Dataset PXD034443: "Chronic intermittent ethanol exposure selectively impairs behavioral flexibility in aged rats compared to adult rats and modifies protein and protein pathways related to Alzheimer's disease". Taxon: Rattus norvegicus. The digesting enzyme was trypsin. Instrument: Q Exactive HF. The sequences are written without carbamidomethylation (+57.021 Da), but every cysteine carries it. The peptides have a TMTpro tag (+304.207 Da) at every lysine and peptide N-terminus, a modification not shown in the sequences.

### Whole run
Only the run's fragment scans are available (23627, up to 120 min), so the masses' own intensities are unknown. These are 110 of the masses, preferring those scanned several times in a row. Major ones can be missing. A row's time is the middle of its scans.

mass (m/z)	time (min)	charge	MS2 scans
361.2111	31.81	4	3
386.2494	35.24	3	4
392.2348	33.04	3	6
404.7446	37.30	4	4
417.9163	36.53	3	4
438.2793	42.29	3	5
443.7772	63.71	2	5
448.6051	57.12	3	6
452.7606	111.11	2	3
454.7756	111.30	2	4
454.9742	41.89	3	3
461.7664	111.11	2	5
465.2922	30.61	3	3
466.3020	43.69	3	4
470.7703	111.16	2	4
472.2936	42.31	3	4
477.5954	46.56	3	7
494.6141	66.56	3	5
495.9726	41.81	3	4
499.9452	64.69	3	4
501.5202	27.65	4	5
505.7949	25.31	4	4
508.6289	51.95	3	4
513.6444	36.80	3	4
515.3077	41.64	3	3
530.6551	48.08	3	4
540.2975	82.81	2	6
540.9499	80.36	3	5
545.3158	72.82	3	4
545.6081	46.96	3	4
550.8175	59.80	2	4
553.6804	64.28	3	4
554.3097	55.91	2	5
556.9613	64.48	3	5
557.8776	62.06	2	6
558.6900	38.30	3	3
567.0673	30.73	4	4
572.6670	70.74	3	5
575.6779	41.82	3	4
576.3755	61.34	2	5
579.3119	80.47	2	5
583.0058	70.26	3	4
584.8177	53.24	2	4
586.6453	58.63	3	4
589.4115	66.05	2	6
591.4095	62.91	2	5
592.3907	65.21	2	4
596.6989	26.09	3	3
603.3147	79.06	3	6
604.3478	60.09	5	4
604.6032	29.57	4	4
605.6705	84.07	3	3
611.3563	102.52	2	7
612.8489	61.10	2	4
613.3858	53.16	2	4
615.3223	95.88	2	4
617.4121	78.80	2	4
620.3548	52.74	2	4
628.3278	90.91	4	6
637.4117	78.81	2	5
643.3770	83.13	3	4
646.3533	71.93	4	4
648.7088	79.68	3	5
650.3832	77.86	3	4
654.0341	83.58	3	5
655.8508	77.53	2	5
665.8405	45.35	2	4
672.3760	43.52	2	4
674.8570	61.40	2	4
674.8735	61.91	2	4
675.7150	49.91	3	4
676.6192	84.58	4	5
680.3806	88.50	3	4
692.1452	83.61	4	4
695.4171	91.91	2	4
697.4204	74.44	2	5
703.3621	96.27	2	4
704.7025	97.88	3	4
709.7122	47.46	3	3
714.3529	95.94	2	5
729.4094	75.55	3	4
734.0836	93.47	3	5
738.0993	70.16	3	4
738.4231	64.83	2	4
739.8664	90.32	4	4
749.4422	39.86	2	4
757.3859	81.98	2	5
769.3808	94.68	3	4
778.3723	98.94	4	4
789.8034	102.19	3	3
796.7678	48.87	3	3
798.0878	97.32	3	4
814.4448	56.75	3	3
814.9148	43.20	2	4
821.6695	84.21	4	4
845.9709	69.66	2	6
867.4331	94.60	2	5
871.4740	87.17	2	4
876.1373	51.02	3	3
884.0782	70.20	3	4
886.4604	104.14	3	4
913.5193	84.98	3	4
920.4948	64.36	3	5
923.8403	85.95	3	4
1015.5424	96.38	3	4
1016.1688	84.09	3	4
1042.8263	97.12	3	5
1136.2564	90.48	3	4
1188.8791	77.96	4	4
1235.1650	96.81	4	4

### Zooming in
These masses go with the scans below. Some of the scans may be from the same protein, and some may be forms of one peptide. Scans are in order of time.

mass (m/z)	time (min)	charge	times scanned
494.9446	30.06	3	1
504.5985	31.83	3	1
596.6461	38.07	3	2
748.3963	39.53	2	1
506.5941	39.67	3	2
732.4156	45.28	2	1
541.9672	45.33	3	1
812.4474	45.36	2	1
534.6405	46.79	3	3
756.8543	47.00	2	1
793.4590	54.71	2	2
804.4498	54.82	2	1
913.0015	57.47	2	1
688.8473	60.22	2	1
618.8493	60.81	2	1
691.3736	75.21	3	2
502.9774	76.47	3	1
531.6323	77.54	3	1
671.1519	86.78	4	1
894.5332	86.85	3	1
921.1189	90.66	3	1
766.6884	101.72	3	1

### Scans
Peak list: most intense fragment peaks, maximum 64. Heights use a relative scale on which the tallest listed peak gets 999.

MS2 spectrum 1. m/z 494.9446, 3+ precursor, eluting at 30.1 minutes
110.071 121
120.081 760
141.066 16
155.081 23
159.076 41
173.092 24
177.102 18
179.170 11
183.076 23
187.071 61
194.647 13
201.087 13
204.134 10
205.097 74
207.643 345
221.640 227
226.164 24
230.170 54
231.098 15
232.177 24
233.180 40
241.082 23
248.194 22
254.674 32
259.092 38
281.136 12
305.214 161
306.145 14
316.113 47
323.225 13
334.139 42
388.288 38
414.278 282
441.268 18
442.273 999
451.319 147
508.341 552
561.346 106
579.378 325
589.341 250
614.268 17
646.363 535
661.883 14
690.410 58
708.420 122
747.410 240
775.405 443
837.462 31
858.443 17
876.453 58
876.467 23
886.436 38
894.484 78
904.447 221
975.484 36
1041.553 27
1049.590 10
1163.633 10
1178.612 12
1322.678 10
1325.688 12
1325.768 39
Fragment matches:
mz,ion
110.071,imm. H
120.081,imm. F
159.076,internal-GE-CO
173.092,internal-EA-CO
177.102,internal-FG-CO
183.076,internal-EA-H2O
187.071,internal-GE
201.087,internal-EA
205.097,internal-FG
221.640,b(1) 2+
226.164,y(1) 2+
231.098,internal-EE-CO
241.082,internal-EE-H2O
254.674,y(2) 2+
259.092,internal-EE
305.214,tag ion
316.113,internal-GEE
334.139,internal-FGE
414.278,a(1)
442.273,b(1)
451.319,y(1)
508.341,y(2)
561.346,a(2)
579.378,y(3)
589.341,b(2)
646.363,b(3)
690.410,y(4)-H2O
708.420,y(4)
747.410,a(4)
775.405,b(4)
837.462,y(5)
876.453,a(5)
876.467,y(6)-H2O
886.436,b(5)-H2O
894.484,y(6)
904.447,b(5)
975.484,b(6)
1041.553,y(7)
Peptide: HFGEEAGK 99%
From: Disheveled-associated activator of morphogenesis 1 (Daam1, A0A8I6GM04)

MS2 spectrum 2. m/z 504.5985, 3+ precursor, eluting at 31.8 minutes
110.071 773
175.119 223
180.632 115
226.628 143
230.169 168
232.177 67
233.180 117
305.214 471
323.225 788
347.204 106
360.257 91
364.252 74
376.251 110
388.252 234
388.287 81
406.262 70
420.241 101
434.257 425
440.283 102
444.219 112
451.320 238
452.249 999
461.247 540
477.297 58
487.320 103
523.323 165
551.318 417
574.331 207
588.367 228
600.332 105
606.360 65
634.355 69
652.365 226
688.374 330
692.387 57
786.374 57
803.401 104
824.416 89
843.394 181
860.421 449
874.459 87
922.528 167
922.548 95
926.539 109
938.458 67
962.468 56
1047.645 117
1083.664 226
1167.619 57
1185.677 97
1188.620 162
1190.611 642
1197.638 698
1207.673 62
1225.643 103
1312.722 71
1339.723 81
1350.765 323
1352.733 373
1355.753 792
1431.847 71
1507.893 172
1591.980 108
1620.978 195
Fragment matches:
mz,ion
175.119,y(1)
305.214,tag ion
347.204,y(3)
444.219,y(4)-NH3
452.249,b(1)
461.247,y(4)
487.320,b(2)-CH4SO
523.323,a(2)
551.318,b(2)
574.331,y(5)
588.367,b(3)-CH4SO
634.355,b(3)-H2O
652.365,b(3)
688.374,y(6)
786.374,y(7)-NH3
803.401,y(7)
824.416,b(5)
843.394,y(8)-NH3
860.421,y(8)
874.459,b(6)-CH4SO
938.458,b(6)
Peptide: M(ox)VTGDNINTAR 99%
From: Plasma membrane calcium-transporting ATPase 1 (Atp2b1, P11505) (or a close relative)

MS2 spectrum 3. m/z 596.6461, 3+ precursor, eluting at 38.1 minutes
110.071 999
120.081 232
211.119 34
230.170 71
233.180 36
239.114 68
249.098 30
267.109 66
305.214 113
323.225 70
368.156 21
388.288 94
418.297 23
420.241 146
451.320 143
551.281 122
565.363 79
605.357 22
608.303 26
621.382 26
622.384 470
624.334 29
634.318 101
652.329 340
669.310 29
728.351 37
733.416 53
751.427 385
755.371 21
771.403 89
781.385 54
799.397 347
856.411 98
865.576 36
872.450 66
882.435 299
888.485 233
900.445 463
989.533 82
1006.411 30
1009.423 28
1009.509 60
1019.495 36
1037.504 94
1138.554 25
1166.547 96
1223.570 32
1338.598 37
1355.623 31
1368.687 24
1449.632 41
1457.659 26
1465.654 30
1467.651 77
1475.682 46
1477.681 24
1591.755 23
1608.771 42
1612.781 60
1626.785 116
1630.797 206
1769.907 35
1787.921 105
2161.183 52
Fragment matches:
mz,ion
110.071,imm. H
120.081,imm. F
211.119,internal-TH-CO
239.114,internal-TH
249.098,internal-HE-H2O
267.109,internal-HE
305.214,tag ion
368.156,internal-THE
420.241,b(1)
451.320,y(1)
551.281,b(2)
565.363,y(2)
605.357,y(3)-NH3
622.384,y(3)
624.334,a(3)
634.318,b(3)-H2O
652.329,b(3)
669.310,b(9) 2+
733.416,y(4)-H2O
751.427,y(4)
771.403,a(4)
781.385,b(4)-H2O
799.397,b(4)
872.450,a(5)
882.435,b(5)-H2O
888.485,y(5)
900.445,b(5)
989.533,y(6)
1009.509,a(6)
1019.495,b(6)-H2O
1037.504,b(6)
1138.554,a(7)
1166.547,b(7)
1223.570,b(8)
1368.687,y(9)
1787.921,p
Peptide: DMTFTHEGNK 99%
From: Rap guanine nucleotide exchange factor 4 (Rapgef4, D3KR63)

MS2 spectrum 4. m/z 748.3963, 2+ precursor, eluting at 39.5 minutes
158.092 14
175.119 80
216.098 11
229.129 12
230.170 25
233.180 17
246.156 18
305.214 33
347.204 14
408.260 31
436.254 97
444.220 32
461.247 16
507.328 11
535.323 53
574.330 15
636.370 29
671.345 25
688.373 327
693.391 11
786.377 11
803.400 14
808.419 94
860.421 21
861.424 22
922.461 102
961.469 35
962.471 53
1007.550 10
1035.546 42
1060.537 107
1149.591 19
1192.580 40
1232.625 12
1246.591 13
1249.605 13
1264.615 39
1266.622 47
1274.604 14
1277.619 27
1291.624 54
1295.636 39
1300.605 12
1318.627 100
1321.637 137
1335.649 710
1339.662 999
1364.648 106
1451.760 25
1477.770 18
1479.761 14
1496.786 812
Relative to scan 2, the neutral mass is about 16.00 Da lighter. The peaks in common include scan 2's y(1), y(3), y(4), y(5), y(6), y(7) and y(8). Moved by the same mass: that scan's b(1) to 436.254, b(2) to 535.323, b(3) to 636.370, b(5) to 808.419, b(6) to 922.461.
Fragment matches:
mz,ion
158.092,y(1)-NH3
175.119,y(1)
229.129,y(2)-NH3
246.156,y(2)
305.214,tag ion
347.204,y(3)
408.260,a(1)
436.254,b(1)
444.220,y(4)-NH3
461.247,y(4)
507.328,a(2)
535.323,b(2)
574.330,y(5)
636.370,b(3)
671.345,y(6)-NH3
688.373,y(6)
693.391,b(4)
786.377,y(7)-NH3
803.400,y(7)
808.419,b(5)
860.421,y(8)
861.424,y(8) isotope
922.461,b(6)
961.469,y(9)
1007.550,a(7)
1035.546,b(7)
1060.537,y(10)
1149.591,b(8)
1232.625,b(9)-H2O
Peptide: MVTGDNINTAR 99%
From: Plasma membrane calcium-transporting ATPase 1 (Atp2b1, P11505) (or a close relative)

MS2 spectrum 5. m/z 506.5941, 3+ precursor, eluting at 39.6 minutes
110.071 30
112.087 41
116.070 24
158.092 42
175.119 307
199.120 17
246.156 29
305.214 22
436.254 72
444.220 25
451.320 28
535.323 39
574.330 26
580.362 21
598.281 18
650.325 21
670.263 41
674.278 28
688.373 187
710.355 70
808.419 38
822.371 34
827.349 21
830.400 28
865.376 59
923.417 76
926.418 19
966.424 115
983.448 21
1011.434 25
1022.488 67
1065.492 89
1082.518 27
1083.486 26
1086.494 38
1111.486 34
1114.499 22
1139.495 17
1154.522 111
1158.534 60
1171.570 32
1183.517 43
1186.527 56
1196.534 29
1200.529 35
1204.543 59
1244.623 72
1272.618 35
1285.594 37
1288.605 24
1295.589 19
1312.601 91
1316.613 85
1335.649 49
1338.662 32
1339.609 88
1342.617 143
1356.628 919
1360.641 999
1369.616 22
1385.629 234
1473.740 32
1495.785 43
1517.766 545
Relative to scan 4, this peptide measures about 21.98 Da heavier. Recurring here: that scan's b(1), b(2), y(1), y(2), y(5) and y(6). Moved by the same mass: that scan's b(5) to 830.400, b(8) to 1171.570, y(9) to 983.448, y(10) to 1082.518.
Fragment matches:
mz,ion
112.087,imm. R-NH3
158.092,y(1)-NH3
175.119,y(1)
246.156,y(2)
305.214,tag ion
436.254,b(1)
444.220,y(4)-NH3
535.323,b(2)
574.330,y(5)
688.373,y(6)
830.400,b(5)
865.376,y(8)-NH3
966.424,y(9)-NH3
983.448,y(9)
1065.492,y(10)-NH3
1082.518,y(10)
1171.570,b(8)
1244.623,a(9)
1272.618,b(9)
1517.766,p
Peptide: MVTGDNINTAR and a sodium ion in place of a proton (+21.982 Da), position not fixed by the fragments 90%
From: Plasma membrane calcium-transporting ATPase 1 (Atp2b1, P11505) (or a close relative)

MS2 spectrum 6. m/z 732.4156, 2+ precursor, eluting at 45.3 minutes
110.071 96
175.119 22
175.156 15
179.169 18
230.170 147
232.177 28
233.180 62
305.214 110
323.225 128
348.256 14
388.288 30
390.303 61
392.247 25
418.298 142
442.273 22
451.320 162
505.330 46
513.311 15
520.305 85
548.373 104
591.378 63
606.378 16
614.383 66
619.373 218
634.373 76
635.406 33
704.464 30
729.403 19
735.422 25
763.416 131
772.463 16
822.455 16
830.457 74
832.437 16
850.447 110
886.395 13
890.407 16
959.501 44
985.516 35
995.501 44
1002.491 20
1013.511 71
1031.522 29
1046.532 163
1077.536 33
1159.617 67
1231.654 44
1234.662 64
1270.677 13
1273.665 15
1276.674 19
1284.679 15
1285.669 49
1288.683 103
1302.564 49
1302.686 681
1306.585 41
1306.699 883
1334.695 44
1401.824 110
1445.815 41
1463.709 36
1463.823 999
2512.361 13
Fragment matches:
mz,ion
305.214,tag ion
390.303,a(1)
418.298,b(1)
451.320,y(1)
505.330,b(2)
606.378,a(3)
614.383,y(2)
634.373,b(3)
735.422,a(4)
763.416,b(4)
822.455,a(5)
830.457,y(4)
832.437,b(5)-H2O
850.447,b(5)
959.501,y(5)
985.516,a(6)
995.501,b(6)-H2O
1013.511,b(6)
1046.532,y(6)
1463.823,p
Peptide: LSEESYK 99%
From: 14-3-3 protein epsilon (Ywhae, P62260) (or a close relative)

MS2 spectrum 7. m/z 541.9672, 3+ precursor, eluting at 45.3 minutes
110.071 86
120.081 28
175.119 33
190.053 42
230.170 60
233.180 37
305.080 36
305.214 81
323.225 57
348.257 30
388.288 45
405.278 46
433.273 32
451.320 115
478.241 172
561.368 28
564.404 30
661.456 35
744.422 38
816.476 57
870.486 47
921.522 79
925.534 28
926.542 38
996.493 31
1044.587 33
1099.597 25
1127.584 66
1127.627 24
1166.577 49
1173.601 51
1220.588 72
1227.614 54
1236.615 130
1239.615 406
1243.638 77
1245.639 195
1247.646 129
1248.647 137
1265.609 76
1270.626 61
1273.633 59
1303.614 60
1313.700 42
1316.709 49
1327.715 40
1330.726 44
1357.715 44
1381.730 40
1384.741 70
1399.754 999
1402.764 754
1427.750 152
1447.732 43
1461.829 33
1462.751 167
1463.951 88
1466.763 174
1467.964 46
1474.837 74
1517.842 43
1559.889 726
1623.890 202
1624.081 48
Fragment matches: none made
Peptide: no reliable match

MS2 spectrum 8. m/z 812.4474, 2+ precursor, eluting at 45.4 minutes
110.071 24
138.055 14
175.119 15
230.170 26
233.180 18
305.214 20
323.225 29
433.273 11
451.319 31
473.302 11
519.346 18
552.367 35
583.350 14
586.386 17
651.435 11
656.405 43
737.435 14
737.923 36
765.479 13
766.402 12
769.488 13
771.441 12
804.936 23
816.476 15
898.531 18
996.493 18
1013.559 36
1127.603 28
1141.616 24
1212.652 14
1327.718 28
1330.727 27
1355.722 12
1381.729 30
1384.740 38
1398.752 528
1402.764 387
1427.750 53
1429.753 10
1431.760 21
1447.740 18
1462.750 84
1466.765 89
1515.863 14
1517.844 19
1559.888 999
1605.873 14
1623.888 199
Fragment matches: none made
Peptide: unassigned

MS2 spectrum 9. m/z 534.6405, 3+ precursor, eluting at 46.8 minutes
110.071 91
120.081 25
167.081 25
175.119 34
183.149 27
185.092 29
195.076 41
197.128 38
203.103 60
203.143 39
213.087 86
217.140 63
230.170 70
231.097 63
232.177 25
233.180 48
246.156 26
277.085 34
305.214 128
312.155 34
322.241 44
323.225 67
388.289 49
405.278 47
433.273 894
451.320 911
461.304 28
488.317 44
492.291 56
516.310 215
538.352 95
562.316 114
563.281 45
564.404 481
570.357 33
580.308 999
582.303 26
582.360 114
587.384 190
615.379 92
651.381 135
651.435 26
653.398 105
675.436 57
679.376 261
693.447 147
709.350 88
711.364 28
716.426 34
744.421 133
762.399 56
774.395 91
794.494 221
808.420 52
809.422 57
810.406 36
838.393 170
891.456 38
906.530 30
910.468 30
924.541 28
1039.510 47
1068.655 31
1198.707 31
Fragment matches:
mz,ion
203.103,internal-ET-CO
213.087,internal-ET-H2O
231.097,internal-ET
305.214,tag ion
405.278,a(1)
433.273,b(1)
451.320,y(1)
516.310,b(2)-CH4SO
563.281,b(2)-NH3
564.404,y(2)
580.308,b(2)
615.379,b(3)-CH4SO
651.381,a(3)
675.436,y(3)-H2O
679.376,b(3)
693.447,y(3)
744.421,b(4)-CH4SO
794.494,y(4)
808.420,b(4)
891.456,b(5)-H2O
Peptide: QM(ox)VETELK 99%
From: 14-3-3 protein epsilon (Ywhae, P62260)

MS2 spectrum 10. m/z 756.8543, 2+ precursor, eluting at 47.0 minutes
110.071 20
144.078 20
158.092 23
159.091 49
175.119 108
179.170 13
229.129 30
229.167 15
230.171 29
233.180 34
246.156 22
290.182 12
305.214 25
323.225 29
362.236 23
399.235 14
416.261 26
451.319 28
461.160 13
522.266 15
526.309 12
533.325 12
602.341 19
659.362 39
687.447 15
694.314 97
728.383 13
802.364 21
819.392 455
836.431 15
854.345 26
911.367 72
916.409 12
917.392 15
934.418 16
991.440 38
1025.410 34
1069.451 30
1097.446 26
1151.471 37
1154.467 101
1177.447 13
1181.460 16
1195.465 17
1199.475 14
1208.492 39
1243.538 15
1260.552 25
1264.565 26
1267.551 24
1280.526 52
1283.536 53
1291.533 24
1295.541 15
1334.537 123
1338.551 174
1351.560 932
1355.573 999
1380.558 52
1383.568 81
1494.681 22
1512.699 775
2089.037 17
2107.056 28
Fragment matches:
mz,ion
158.092,y(1)-NH3
159.091,imm. W
175.119,y(1)
229.129,y(2)-NH3
246.156,y(2)
305.214,tag ion
362.236,b(1)
399.235,y(4)-NH3
416.261,y(4)
461.160,internal-CGWG
522.266,b(2)
602.341,y(5)
659.362,y(6)
694.314,b(4)
802.364,y(7)-NH3
819.392,y(7)
854.345,b(5)
911.367,b(6)
916.409,y(8)-H2O
917.392,y(8)-NH3
934.418,y(8)
991.440,y(9)
1069.451,a(7)
1097.446,b(7)
1151.471,y(10)
1154.467,b(8)
1267.551,b(9)
1512.699,p
Peptide: GCGDCGWGLAR 99%
From: Growth differentiation factor 1 (Cers1, Q1HL14)

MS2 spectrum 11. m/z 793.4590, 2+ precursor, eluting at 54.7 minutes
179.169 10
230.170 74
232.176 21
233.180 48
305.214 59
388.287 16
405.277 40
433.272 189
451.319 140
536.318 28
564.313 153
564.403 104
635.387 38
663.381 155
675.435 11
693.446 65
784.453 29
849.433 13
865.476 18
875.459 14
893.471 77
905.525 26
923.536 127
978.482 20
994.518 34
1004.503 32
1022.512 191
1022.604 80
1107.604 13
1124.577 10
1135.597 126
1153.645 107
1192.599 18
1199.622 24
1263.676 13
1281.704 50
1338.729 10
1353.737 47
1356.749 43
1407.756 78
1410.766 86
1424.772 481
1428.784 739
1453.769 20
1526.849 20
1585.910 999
Against scan 9, this peptide measures about 16.00 Da lighter. The peaks in common include that scan's b(1), y(1), y(2) and y(3). Shifted by that mass: that scan's b(2) to 564.313, b(3) to 663.381.
Fragment matches:
mz,ion
305.214,tag ion
405.277,a(1)
433.272,b(1)
451.319,y(1)
536.318,a(2)
564.313,b(2)
564.403,y(2)
635.387,a(3)
663.381,b(3)
675.435,y(3)-H2O
693.446,y(3)
784.453,p-H2O 2+
865.476,a(5)
875.459,b(5)-H2O
893.471,b(5)
905.525,y(5)-H2O
923.536,y(5)
994.518,a(6)
1004.503,b(6)-H2O
1022.512,b(6)
1022.604,y(6)
1107.604,a(7)
1135.597,b(7)
1153.645,y(7)
1585.910,p
Peptide: QMVETELK 99%
From: 14-3-3 protein epsilon (Ywhae, P62260)

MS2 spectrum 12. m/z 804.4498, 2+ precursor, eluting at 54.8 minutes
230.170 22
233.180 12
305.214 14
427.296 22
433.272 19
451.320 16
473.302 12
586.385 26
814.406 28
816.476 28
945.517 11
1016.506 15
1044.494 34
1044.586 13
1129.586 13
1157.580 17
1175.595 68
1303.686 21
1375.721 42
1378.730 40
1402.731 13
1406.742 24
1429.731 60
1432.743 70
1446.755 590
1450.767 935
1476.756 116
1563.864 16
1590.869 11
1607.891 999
Fragment matches:
mz,ion
305.214,tag ion
433.272,b(1)
451.320,y(1)
816.476,y(4)
945.517,y(5)
1016.506,a(6)
1044.494,b(6)
1044.586,y(6)
1129.586,a(7)
1157.580,b(7)
1607.891,p
Peptide: QMVETELK with a sodium ion in place of a proton (+21.982 Da); the site is not settled 40%
From: 14-3-3 protein epsilon (Ywhae, P62260), if the peptide is right

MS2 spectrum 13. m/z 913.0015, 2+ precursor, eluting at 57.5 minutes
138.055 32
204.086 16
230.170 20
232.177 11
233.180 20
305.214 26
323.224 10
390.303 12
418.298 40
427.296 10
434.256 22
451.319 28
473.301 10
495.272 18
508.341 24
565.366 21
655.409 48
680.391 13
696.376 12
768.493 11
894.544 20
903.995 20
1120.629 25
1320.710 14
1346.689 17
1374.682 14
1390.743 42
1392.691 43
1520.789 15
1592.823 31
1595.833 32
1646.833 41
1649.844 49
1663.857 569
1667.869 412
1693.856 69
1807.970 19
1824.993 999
Fragment matches:
mz,ion
305.214,tag ion
434.256,b(1)
451.319,y(1)
696.376,y(10) 2+
903.995,p-H2O 2+
1320.710,y(9)
1346.689,a(10)
1374.682,b(10)
1824.993,p
Peptide: EAAENSLVAYK plus a sodium ion in place of a proton (+21.982 Da), site not determined 30%
From: 14-3-3 protein epsilon (Ywhae, P62260), if the peptide is right

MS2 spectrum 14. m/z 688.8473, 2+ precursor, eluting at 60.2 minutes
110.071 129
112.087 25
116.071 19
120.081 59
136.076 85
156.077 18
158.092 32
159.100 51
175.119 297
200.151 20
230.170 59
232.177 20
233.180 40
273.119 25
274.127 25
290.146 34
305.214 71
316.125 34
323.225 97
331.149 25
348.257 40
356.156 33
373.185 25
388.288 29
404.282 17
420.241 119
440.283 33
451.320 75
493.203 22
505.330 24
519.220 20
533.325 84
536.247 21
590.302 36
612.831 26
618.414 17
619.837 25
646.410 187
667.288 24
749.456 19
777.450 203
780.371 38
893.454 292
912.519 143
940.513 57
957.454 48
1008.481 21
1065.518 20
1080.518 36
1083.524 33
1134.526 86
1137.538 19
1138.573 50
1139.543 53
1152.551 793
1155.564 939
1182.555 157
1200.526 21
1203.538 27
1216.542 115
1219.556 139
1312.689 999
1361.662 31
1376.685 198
Fragment matches:
mz,ion
112.087,imm. R-NH3
136.076,imm. Y
158.092,y(1)-NH3
175.119,y(1)
273.119,y(2)-NH3
290.146,y(2)
305.214,tag ion
373.185,y(3)-CH4SO
420.241,b(1)
505.330,a(2)
533.325,b(2)
536.247,y(4)-CH4SO
618.414,a(3)
646.410,b(3)
667.288,y(5)-CH4SO
749.456,a(4)
777.450,b(4)
780.371,y(6)-CH4SO
893.454,y(7)-CH4SO
912.519,a(5)
940.513,b(5)
957.454,y(7)
1138.573,b(7)-CH4SO
1376.685,p
Peptide: DILMYM(ox)DR 99%
From: Cullin-3 (Cul3, B5DF89)

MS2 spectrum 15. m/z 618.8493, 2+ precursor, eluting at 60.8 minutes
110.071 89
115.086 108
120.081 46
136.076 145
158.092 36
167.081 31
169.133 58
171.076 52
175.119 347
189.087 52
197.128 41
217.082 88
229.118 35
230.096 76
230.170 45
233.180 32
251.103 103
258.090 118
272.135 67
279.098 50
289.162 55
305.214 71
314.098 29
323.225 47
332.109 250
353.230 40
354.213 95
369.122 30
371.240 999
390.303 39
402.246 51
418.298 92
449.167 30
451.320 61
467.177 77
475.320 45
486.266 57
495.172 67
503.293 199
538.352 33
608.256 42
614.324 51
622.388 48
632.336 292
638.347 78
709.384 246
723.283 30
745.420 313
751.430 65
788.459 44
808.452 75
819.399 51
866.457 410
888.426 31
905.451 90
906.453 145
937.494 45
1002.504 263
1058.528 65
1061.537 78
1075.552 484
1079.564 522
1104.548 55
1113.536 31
Fragment matches:
mz,ion
120.081,imm. F
158.092,y(1)-NH3
175.119,y(1)
305.214,tag ion
353.230,y(3)-H2O
354.213,y(3)-NH3
371.240,y(3)
390.303,a(1)
418.298,b(1)
449.167,internal-GFED
475.320,b(2)
486.266,y(4)
622.388,b(3)
751.430,b(4)
819.399,y(7)
866.457,b(5)
Peptide: LGFEDPVR 99%
From: PH domain leucine-rich repeat-containing protein phosphatase 2 (Phlpp2, D4A254)

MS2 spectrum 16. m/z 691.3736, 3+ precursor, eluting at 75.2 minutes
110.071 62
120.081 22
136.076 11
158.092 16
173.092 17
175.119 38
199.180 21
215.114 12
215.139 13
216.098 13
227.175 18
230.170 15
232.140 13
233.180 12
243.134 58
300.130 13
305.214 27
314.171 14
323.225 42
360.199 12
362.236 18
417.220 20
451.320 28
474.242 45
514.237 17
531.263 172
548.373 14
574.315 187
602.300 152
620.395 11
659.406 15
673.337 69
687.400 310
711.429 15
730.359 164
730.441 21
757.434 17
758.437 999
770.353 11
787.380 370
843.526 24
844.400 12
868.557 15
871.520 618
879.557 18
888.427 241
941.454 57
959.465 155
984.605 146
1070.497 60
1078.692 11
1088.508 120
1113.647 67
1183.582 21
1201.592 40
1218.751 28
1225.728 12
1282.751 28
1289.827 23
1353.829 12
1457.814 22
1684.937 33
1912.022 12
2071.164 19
Fragment matches:
mz,ion
158.092,y(1)-NH3
173.092,internal-AT
175.119,y(1)
199.180,internal-LL-CO
215.114,y(2)-NH3
215.139,internal-LE-CO
216.098,internal-TGG
227.175,internal-LL
232.140,y(2)
243.134,internal-LE
305.214,tag ion
314.171,internal-LEA
360.199,y(4)
362.236,b(1)
417.220,y(5)
474.242,y(6)
514.237,y(7)-NH3
531.263,y(7)
574.315,b(3)
602.300,y(8)
659.406,a(4)
673.337,y(9)
687.400,b(4)
730.359,y(10)
730.441,a(5)
758.437,b(5)
770.353,y(11)-NH3
787.380,y(11)
843.526,a(6)
871.520,b(6)
888.427,y(12)
941.454,y(13)-H2O
959.465,y(13)
984.605,b(7)
1070.497,y(14)-H2O
1088.508,y(14)
1113.647,b(8)
1183.582,y(15)-H2O
1201.592,y(15)
Peptide: GPDLALLEATGGAAGGGGAGR 99%
From: PDIP1 (Kctd13, A6I9J0)

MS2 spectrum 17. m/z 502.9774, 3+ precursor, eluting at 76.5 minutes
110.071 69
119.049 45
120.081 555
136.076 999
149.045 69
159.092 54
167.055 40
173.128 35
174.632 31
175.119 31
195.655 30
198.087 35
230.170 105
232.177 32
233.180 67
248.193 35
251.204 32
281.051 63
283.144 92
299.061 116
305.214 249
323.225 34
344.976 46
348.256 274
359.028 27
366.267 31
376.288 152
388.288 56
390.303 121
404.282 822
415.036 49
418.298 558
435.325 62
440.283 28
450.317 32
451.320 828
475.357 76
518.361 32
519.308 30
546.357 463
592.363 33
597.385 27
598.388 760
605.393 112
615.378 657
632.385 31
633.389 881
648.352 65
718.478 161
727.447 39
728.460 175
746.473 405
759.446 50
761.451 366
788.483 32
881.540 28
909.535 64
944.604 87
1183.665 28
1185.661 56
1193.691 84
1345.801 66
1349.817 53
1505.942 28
Fragment matches:
mz,ion
120.081,imm. F
136.076,imm. Y
305.214,tag ion
390.303,a(1)
418.298,b(1)
451.320,y(1)
518.361,a(2)
546.357,b(2)
598.388,y(2)
605.393,a(3)
615.378,b(3)-H2O
633.389,b(3)
718.478,a(4)
728.460,b(4)-H2O
746.473,b(4)
761.451,y(3)
881.540,a(5)
909.535,b(5)
Peptide: LQSLYFK 99%
From: Disheveled-associated activator of morphogenesis 1 (Daam1, A0A8I6GM04)

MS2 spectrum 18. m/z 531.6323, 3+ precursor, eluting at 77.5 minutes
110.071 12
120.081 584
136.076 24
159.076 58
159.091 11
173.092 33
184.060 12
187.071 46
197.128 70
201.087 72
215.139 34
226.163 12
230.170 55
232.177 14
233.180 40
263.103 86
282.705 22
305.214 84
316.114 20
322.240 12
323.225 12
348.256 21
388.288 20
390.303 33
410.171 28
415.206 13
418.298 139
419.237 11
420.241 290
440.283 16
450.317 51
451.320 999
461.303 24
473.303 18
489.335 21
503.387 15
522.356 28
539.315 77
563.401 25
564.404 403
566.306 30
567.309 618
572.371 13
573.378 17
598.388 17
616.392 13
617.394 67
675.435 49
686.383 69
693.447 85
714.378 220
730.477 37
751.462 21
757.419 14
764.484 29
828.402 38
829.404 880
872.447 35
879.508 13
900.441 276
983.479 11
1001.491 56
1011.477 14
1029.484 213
Fragment matches:
mz,ion
120.081,imm. F
159.076,internal-DA-CO
173.092,internal-AE-CO
187.071,internal-DA
201.087,internal-AE
226.163,y(1) 2+
263.103,internal-FD
282.705,y(2) 2+
305.214,tag ion
316.114,internal-DAE
410.171,internal-FFD
420.241,b(1)
451.320,y(1)
539.315,a(2)
564.404,y(2)
567.309,b(2)
675.435,y(3)-H2O
686.383,a(3)
693.447,y(3)
714.378,b(3)
764.484,y(4)
829.404,b(4)
872.447,a(5)
879.508,y(5)
900.441,b(5)
1001.491,a(6)
1011.477,b(6)-H2O
1029.484,b(6)
Peptide: DFFDAEIK 99%
From: Bifunctional glutamate/proline--tRNA ligase (Eprs1, A0A8I6GJ92)

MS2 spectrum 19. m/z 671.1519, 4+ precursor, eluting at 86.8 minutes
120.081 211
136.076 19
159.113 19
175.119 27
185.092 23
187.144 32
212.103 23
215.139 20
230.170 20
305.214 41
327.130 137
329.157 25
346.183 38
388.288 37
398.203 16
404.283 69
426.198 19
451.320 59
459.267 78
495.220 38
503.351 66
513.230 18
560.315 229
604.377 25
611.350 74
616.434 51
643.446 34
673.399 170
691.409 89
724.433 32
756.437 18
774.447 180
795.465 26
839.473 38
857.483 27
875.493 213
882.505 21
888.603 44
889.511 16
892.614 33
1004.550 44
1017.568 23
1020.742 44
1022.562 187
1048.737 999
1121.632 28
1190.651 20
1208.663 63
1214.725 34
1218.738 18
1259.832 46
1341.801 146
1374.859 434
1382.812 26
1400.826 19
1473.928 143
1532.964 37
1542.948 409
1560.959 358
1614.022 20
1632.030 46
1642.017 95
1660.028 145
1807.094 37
Fragment matches:
mz,ion
120.081,imm. F
175.119,y(1)
187.144,internal-TL-CO
212.103,internal-PN
215.139,internal-TL
305.214,tag ion
327.130,internal-PND
329.157,y(3)-NH3
346.183,y(3)
404.283,b(1)
426.198,internal-PNDV
459.267,y(4)
503.351,b(2)
513.230,internal-PNDVS
560.315,y(5)
616.434,b(3)
643.446,internal-LKP
673.399,y(6)
756.437,y(7)-H2O
774.447,y(7)
857.483,y(8)-H2O
875.493,y(8)
1004.550,y(9)-H2O
1020.742,a(4)
1022.562,y(9)
1048.737,b(4)
1121.632,y(10)
1190.651,y(11)-H2O
1208.663,y(11)
1259.832,b(6)
1374.859,b(7)
1473.928,b(8)
1532.964,a(9)
1542.948,b(9)-H2O
1560.959,b(9)
1632.030,a(10)
1642.017,b(10)-H2O
1660.028,b(10)
1807.094,b(11)
Peptide: VVLKPNDVSVFTTLTINGR 99%
From: Rap guanine nucleotide exchange factor 4 (Rapgef4, D3KR63)
Probably co-isolated: WLSPTQLSALCK, charge 3, m/z 671.39; its peaks: y(1) 451.320, b(2) 604.377, y(2) 611.350, b(3) 691.409, y(3) 724.433, y(5) 882.505, b(5) 889.511, b(6) 1017.568

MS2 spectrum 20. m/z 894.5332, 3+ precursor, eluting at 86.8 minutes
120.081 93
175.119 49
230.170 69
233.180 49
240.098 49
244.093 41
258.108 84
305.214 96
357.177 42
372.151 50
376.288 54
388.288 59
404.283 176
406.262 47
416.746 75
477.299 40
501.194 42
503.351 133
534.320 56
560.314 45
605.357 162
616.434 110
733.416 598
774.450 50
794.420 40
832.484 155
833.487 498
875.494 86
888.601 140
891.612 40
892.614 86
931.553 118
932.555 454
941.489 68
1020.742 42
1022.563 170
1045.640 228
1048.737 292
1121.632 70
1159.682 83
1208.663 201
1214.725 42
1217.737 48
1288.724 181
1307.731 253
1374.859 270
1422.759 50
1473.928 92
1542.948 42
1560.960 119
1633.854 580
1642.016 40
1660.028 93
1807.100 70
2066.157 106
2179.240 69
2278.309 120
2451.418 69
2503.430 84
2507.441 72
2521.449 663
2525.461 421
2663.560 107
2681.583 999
The same neutral mass as scan 19, in a different charge state and at about the same time. Recurring here: scan 19's b(11), y(1), y(5), y(7), y(8), y(9), y(10) and y(11).
Fragment matches:
mz,ion
120.081,imm. F
175.119,y(1)
305.214,tag ion
376.288,a(1)
404.283,b(1)
503.351,b(2)
560.314,y(5)
616.434,b(3)
774.450,y(7)
875.494,y(8)
1020.742,a(4)
1022.563,y(9)
1048.737,b(4)
1121.632,y(10)
1208.663,y(11)
1307.731,y(12)
1374.859,b(7)
1422.759,y(13)
1473.928,b(8)
1542.948,b(9)-H2O
1560.960,b(9)
1633.854,y(15)
1642.016,b(10)-H2O
1660.028,b(10)
1807.100,b(11)
2066.157,y(16)
2179.240,y(17)
2278.309,y(18)
2681.583,p
Peptide: VVLKPNDVSVFTTLTINGR 99%
From: Rap guanine nucleotide exchange factor 4 (Rapgef4, D3KR63)

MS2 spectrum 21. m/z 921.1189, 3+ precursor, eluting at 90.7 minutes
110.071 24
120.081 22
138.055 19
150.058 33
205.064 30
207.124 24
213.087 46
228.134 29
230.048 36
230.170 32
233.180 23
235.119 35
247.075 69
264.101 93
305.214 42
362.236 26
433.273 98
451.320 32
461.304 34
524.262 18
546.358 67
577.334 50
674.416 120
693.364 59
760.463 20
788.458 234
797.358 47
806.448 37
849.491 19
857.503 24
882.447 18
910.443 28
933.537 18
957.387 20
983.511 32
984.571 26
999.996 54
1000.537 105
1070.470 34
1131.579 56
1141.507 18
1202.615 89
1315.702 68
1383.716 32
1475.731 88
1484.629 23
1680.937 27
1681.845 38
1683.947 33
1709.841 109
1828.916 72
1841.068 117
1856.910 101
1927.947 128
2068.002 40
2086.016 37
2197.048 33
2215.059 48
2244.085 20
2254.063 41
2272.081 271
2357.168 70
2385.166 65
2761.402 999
Fragment matches:
mz,ion
110.071,imm. H
120.081,imm. F
150.058,y(1)
207.124,internal-PH-CO
213.087,internal-PD
228.134,internal-IN
235.119,internal-PH
247.075,y(2)-NH3
264.101,y(2)
305.214,tag ion
433.273,b(1)
524.262,internal-PHFAA
546.358,b(2)
674.416,b(3)
760.463,a(4)
788.458,b(4)
983.511,b(6)-NH3
999.996,b(15) 2+
1000.537,b(6)
1131.579,b(7)
1202.615,b(8)
1315.702,b(9)
1475.731,b(10)
1681.845,a(12)
1709.841,b(12)
1828.916,a(13)
1856.910,b(13)
1927.947,b(14)
2068.002,b(16)-H2O
2086.016,b(16)
2197.048,b(17)-H2O
2215.059,b(17)
2244.085,a(18)
2254.063,b(18)-H2O
2272.081,b(18)
2357.168,a(19)
2385.166,b(19)
Peptide: QLQNPDMALCPHFAASEGLINM 99%
From: ELMO domain containing 1 (Elmod1, A0A8I6GJG9)

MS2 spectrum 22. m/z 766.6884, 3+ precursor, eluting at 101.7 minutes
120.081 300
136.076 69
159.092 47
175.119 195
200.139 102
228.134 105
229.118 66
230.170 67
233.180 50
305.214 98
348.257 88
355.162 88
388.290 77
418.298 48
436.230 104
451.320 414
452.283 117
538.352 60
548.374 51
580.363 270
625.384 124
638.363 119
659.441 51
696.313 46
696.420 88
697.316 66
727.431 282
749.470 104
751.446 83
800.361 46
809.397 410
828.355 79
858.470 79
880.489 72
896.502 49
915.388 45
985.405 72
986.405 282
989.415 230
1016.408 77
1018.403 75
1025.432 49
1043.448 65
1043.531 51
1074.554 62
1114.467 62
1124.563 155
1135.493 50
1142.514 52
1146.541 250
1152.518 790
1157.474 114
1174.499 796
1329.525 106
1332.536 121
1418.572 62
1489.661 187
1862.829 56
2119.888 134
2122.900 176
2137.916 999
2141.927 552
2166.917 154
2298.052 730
Fragment matches:
mz,ion
120.081,imm. F
159.092,imm. W
175.119,y(1)
305.214,tag ion
436.230,y(3)
452.283,b(1)
638.363,b(2)
696.313,y(5)
751.446,b(3)
809.397,y(6)
880.489,b(4)
1135.493,y(9)-NH3
1146.541,b(6)
1152.518,y(9)
1418.572,y(11)
1489.661,b(9)
1862.829,b(12)
2298.052,p
Peptide: FWIEEDPMDIMEFNR + a sodium ion in place of a proton (+21.982 Da) (site open) 90%
From: ELMO domain containing 1 (Elmod1, A0A8I6GJG9)

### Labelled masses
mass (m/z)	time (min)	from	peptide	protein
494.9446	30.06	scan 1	HFGEEAGK	Daam1
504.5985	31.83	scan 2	M(ox)VTGDNINTAR	Atp2b1 (or a close relative)
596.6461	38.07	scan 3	DMTFTHEGNK	Rapgef4
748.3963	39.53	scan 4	MVTGDNINTAR	Atp2b1 (or a close relative)
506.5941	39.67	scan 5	MVTGDNINTAR and a sodium ion in place of a proton (+21.982 Da), position not fixed by the fragments	Atp2b1 (or a close relative)
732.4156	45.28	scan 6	LSEESYK	Ywhae (or a close relative)
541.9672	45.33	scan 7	not assigned	-
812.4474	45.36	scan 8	not assigned	-
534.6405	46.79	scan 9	QM(ox)VETELK	Ywhae
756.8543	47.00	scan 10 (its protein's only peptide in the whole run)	GCGDCGWGLAR	Cers1 (rests on one peptide)
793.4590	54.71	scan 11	QMVETELK	Ywhae
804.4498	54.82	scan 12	QMVETELK and a sodium ion in place of a proton (+21.982 Da), position not fixed by the fragments (only a guess)	Ywhae, if the peptide is right
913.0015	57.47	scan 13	EAAENSLVAYK, carrying a sodium ion in place of a proton (+21.982 Da) at an undetermined site (only a guess)	Ywhae, if the peptide is right
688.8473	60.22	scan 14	DILMYM(ox)DR	Cul3
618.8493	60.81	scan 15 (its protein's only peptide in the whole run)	LGFEDPVR	Phlpp2 (rests on one peptide)
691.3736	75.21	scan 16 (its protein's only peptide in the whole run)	GPDLALLEATGGAAGGGGAGR	Kctd13 (rests on one peptide)
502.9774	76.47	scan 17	LQSLYFK	Daam1
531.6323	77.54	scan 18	DFFDAEIK	Eprs1
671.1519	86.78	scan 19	VVLKPNDVSVFTTLTINGR	Rapgef4
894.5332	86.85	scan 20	VVLKPNDVSVFTTLTINGR	Rapgef4
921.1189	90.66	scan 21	QLQNPDMALCPHFAASEGLINM	Elmod1
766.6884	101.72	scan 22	FWIEEDPMDIMEFNR + a sodium ion in place of a proton (+21.982 Da) (site open)	Elmod1

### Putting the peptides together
- Scans 1 and 17: 2 peptides of Disheveled-associated activator of morphogenesis 1 (Daam1, A0A8I6GM04). These scans cover residues 774-780 and 959-966 of its 1078 residues.
- Scans 3, 19 and 20: 2 peptides of Rap guanine nucleotide exchange factor 4 (Rapgef4, D3KR63). These scans cover residues 721-739 and 930-939 of its 1011 residues.
- Scans 6, 9 and 11: 2 peptides of 14-3-3 protein epsilon (Ywhae, P62260). These scans cover residues 87-94 and 209-215 of its 255 residues. 1 of the peptides could also come from a close relative. Scans 12 and 13 may belong here too.
- Scans 21 and 22: 2 peptides of ELMO domain containing 1 (Elmod1, A0A8I6GJG9). These scans cover residues 325-339 and 351-372 of its 372 residues.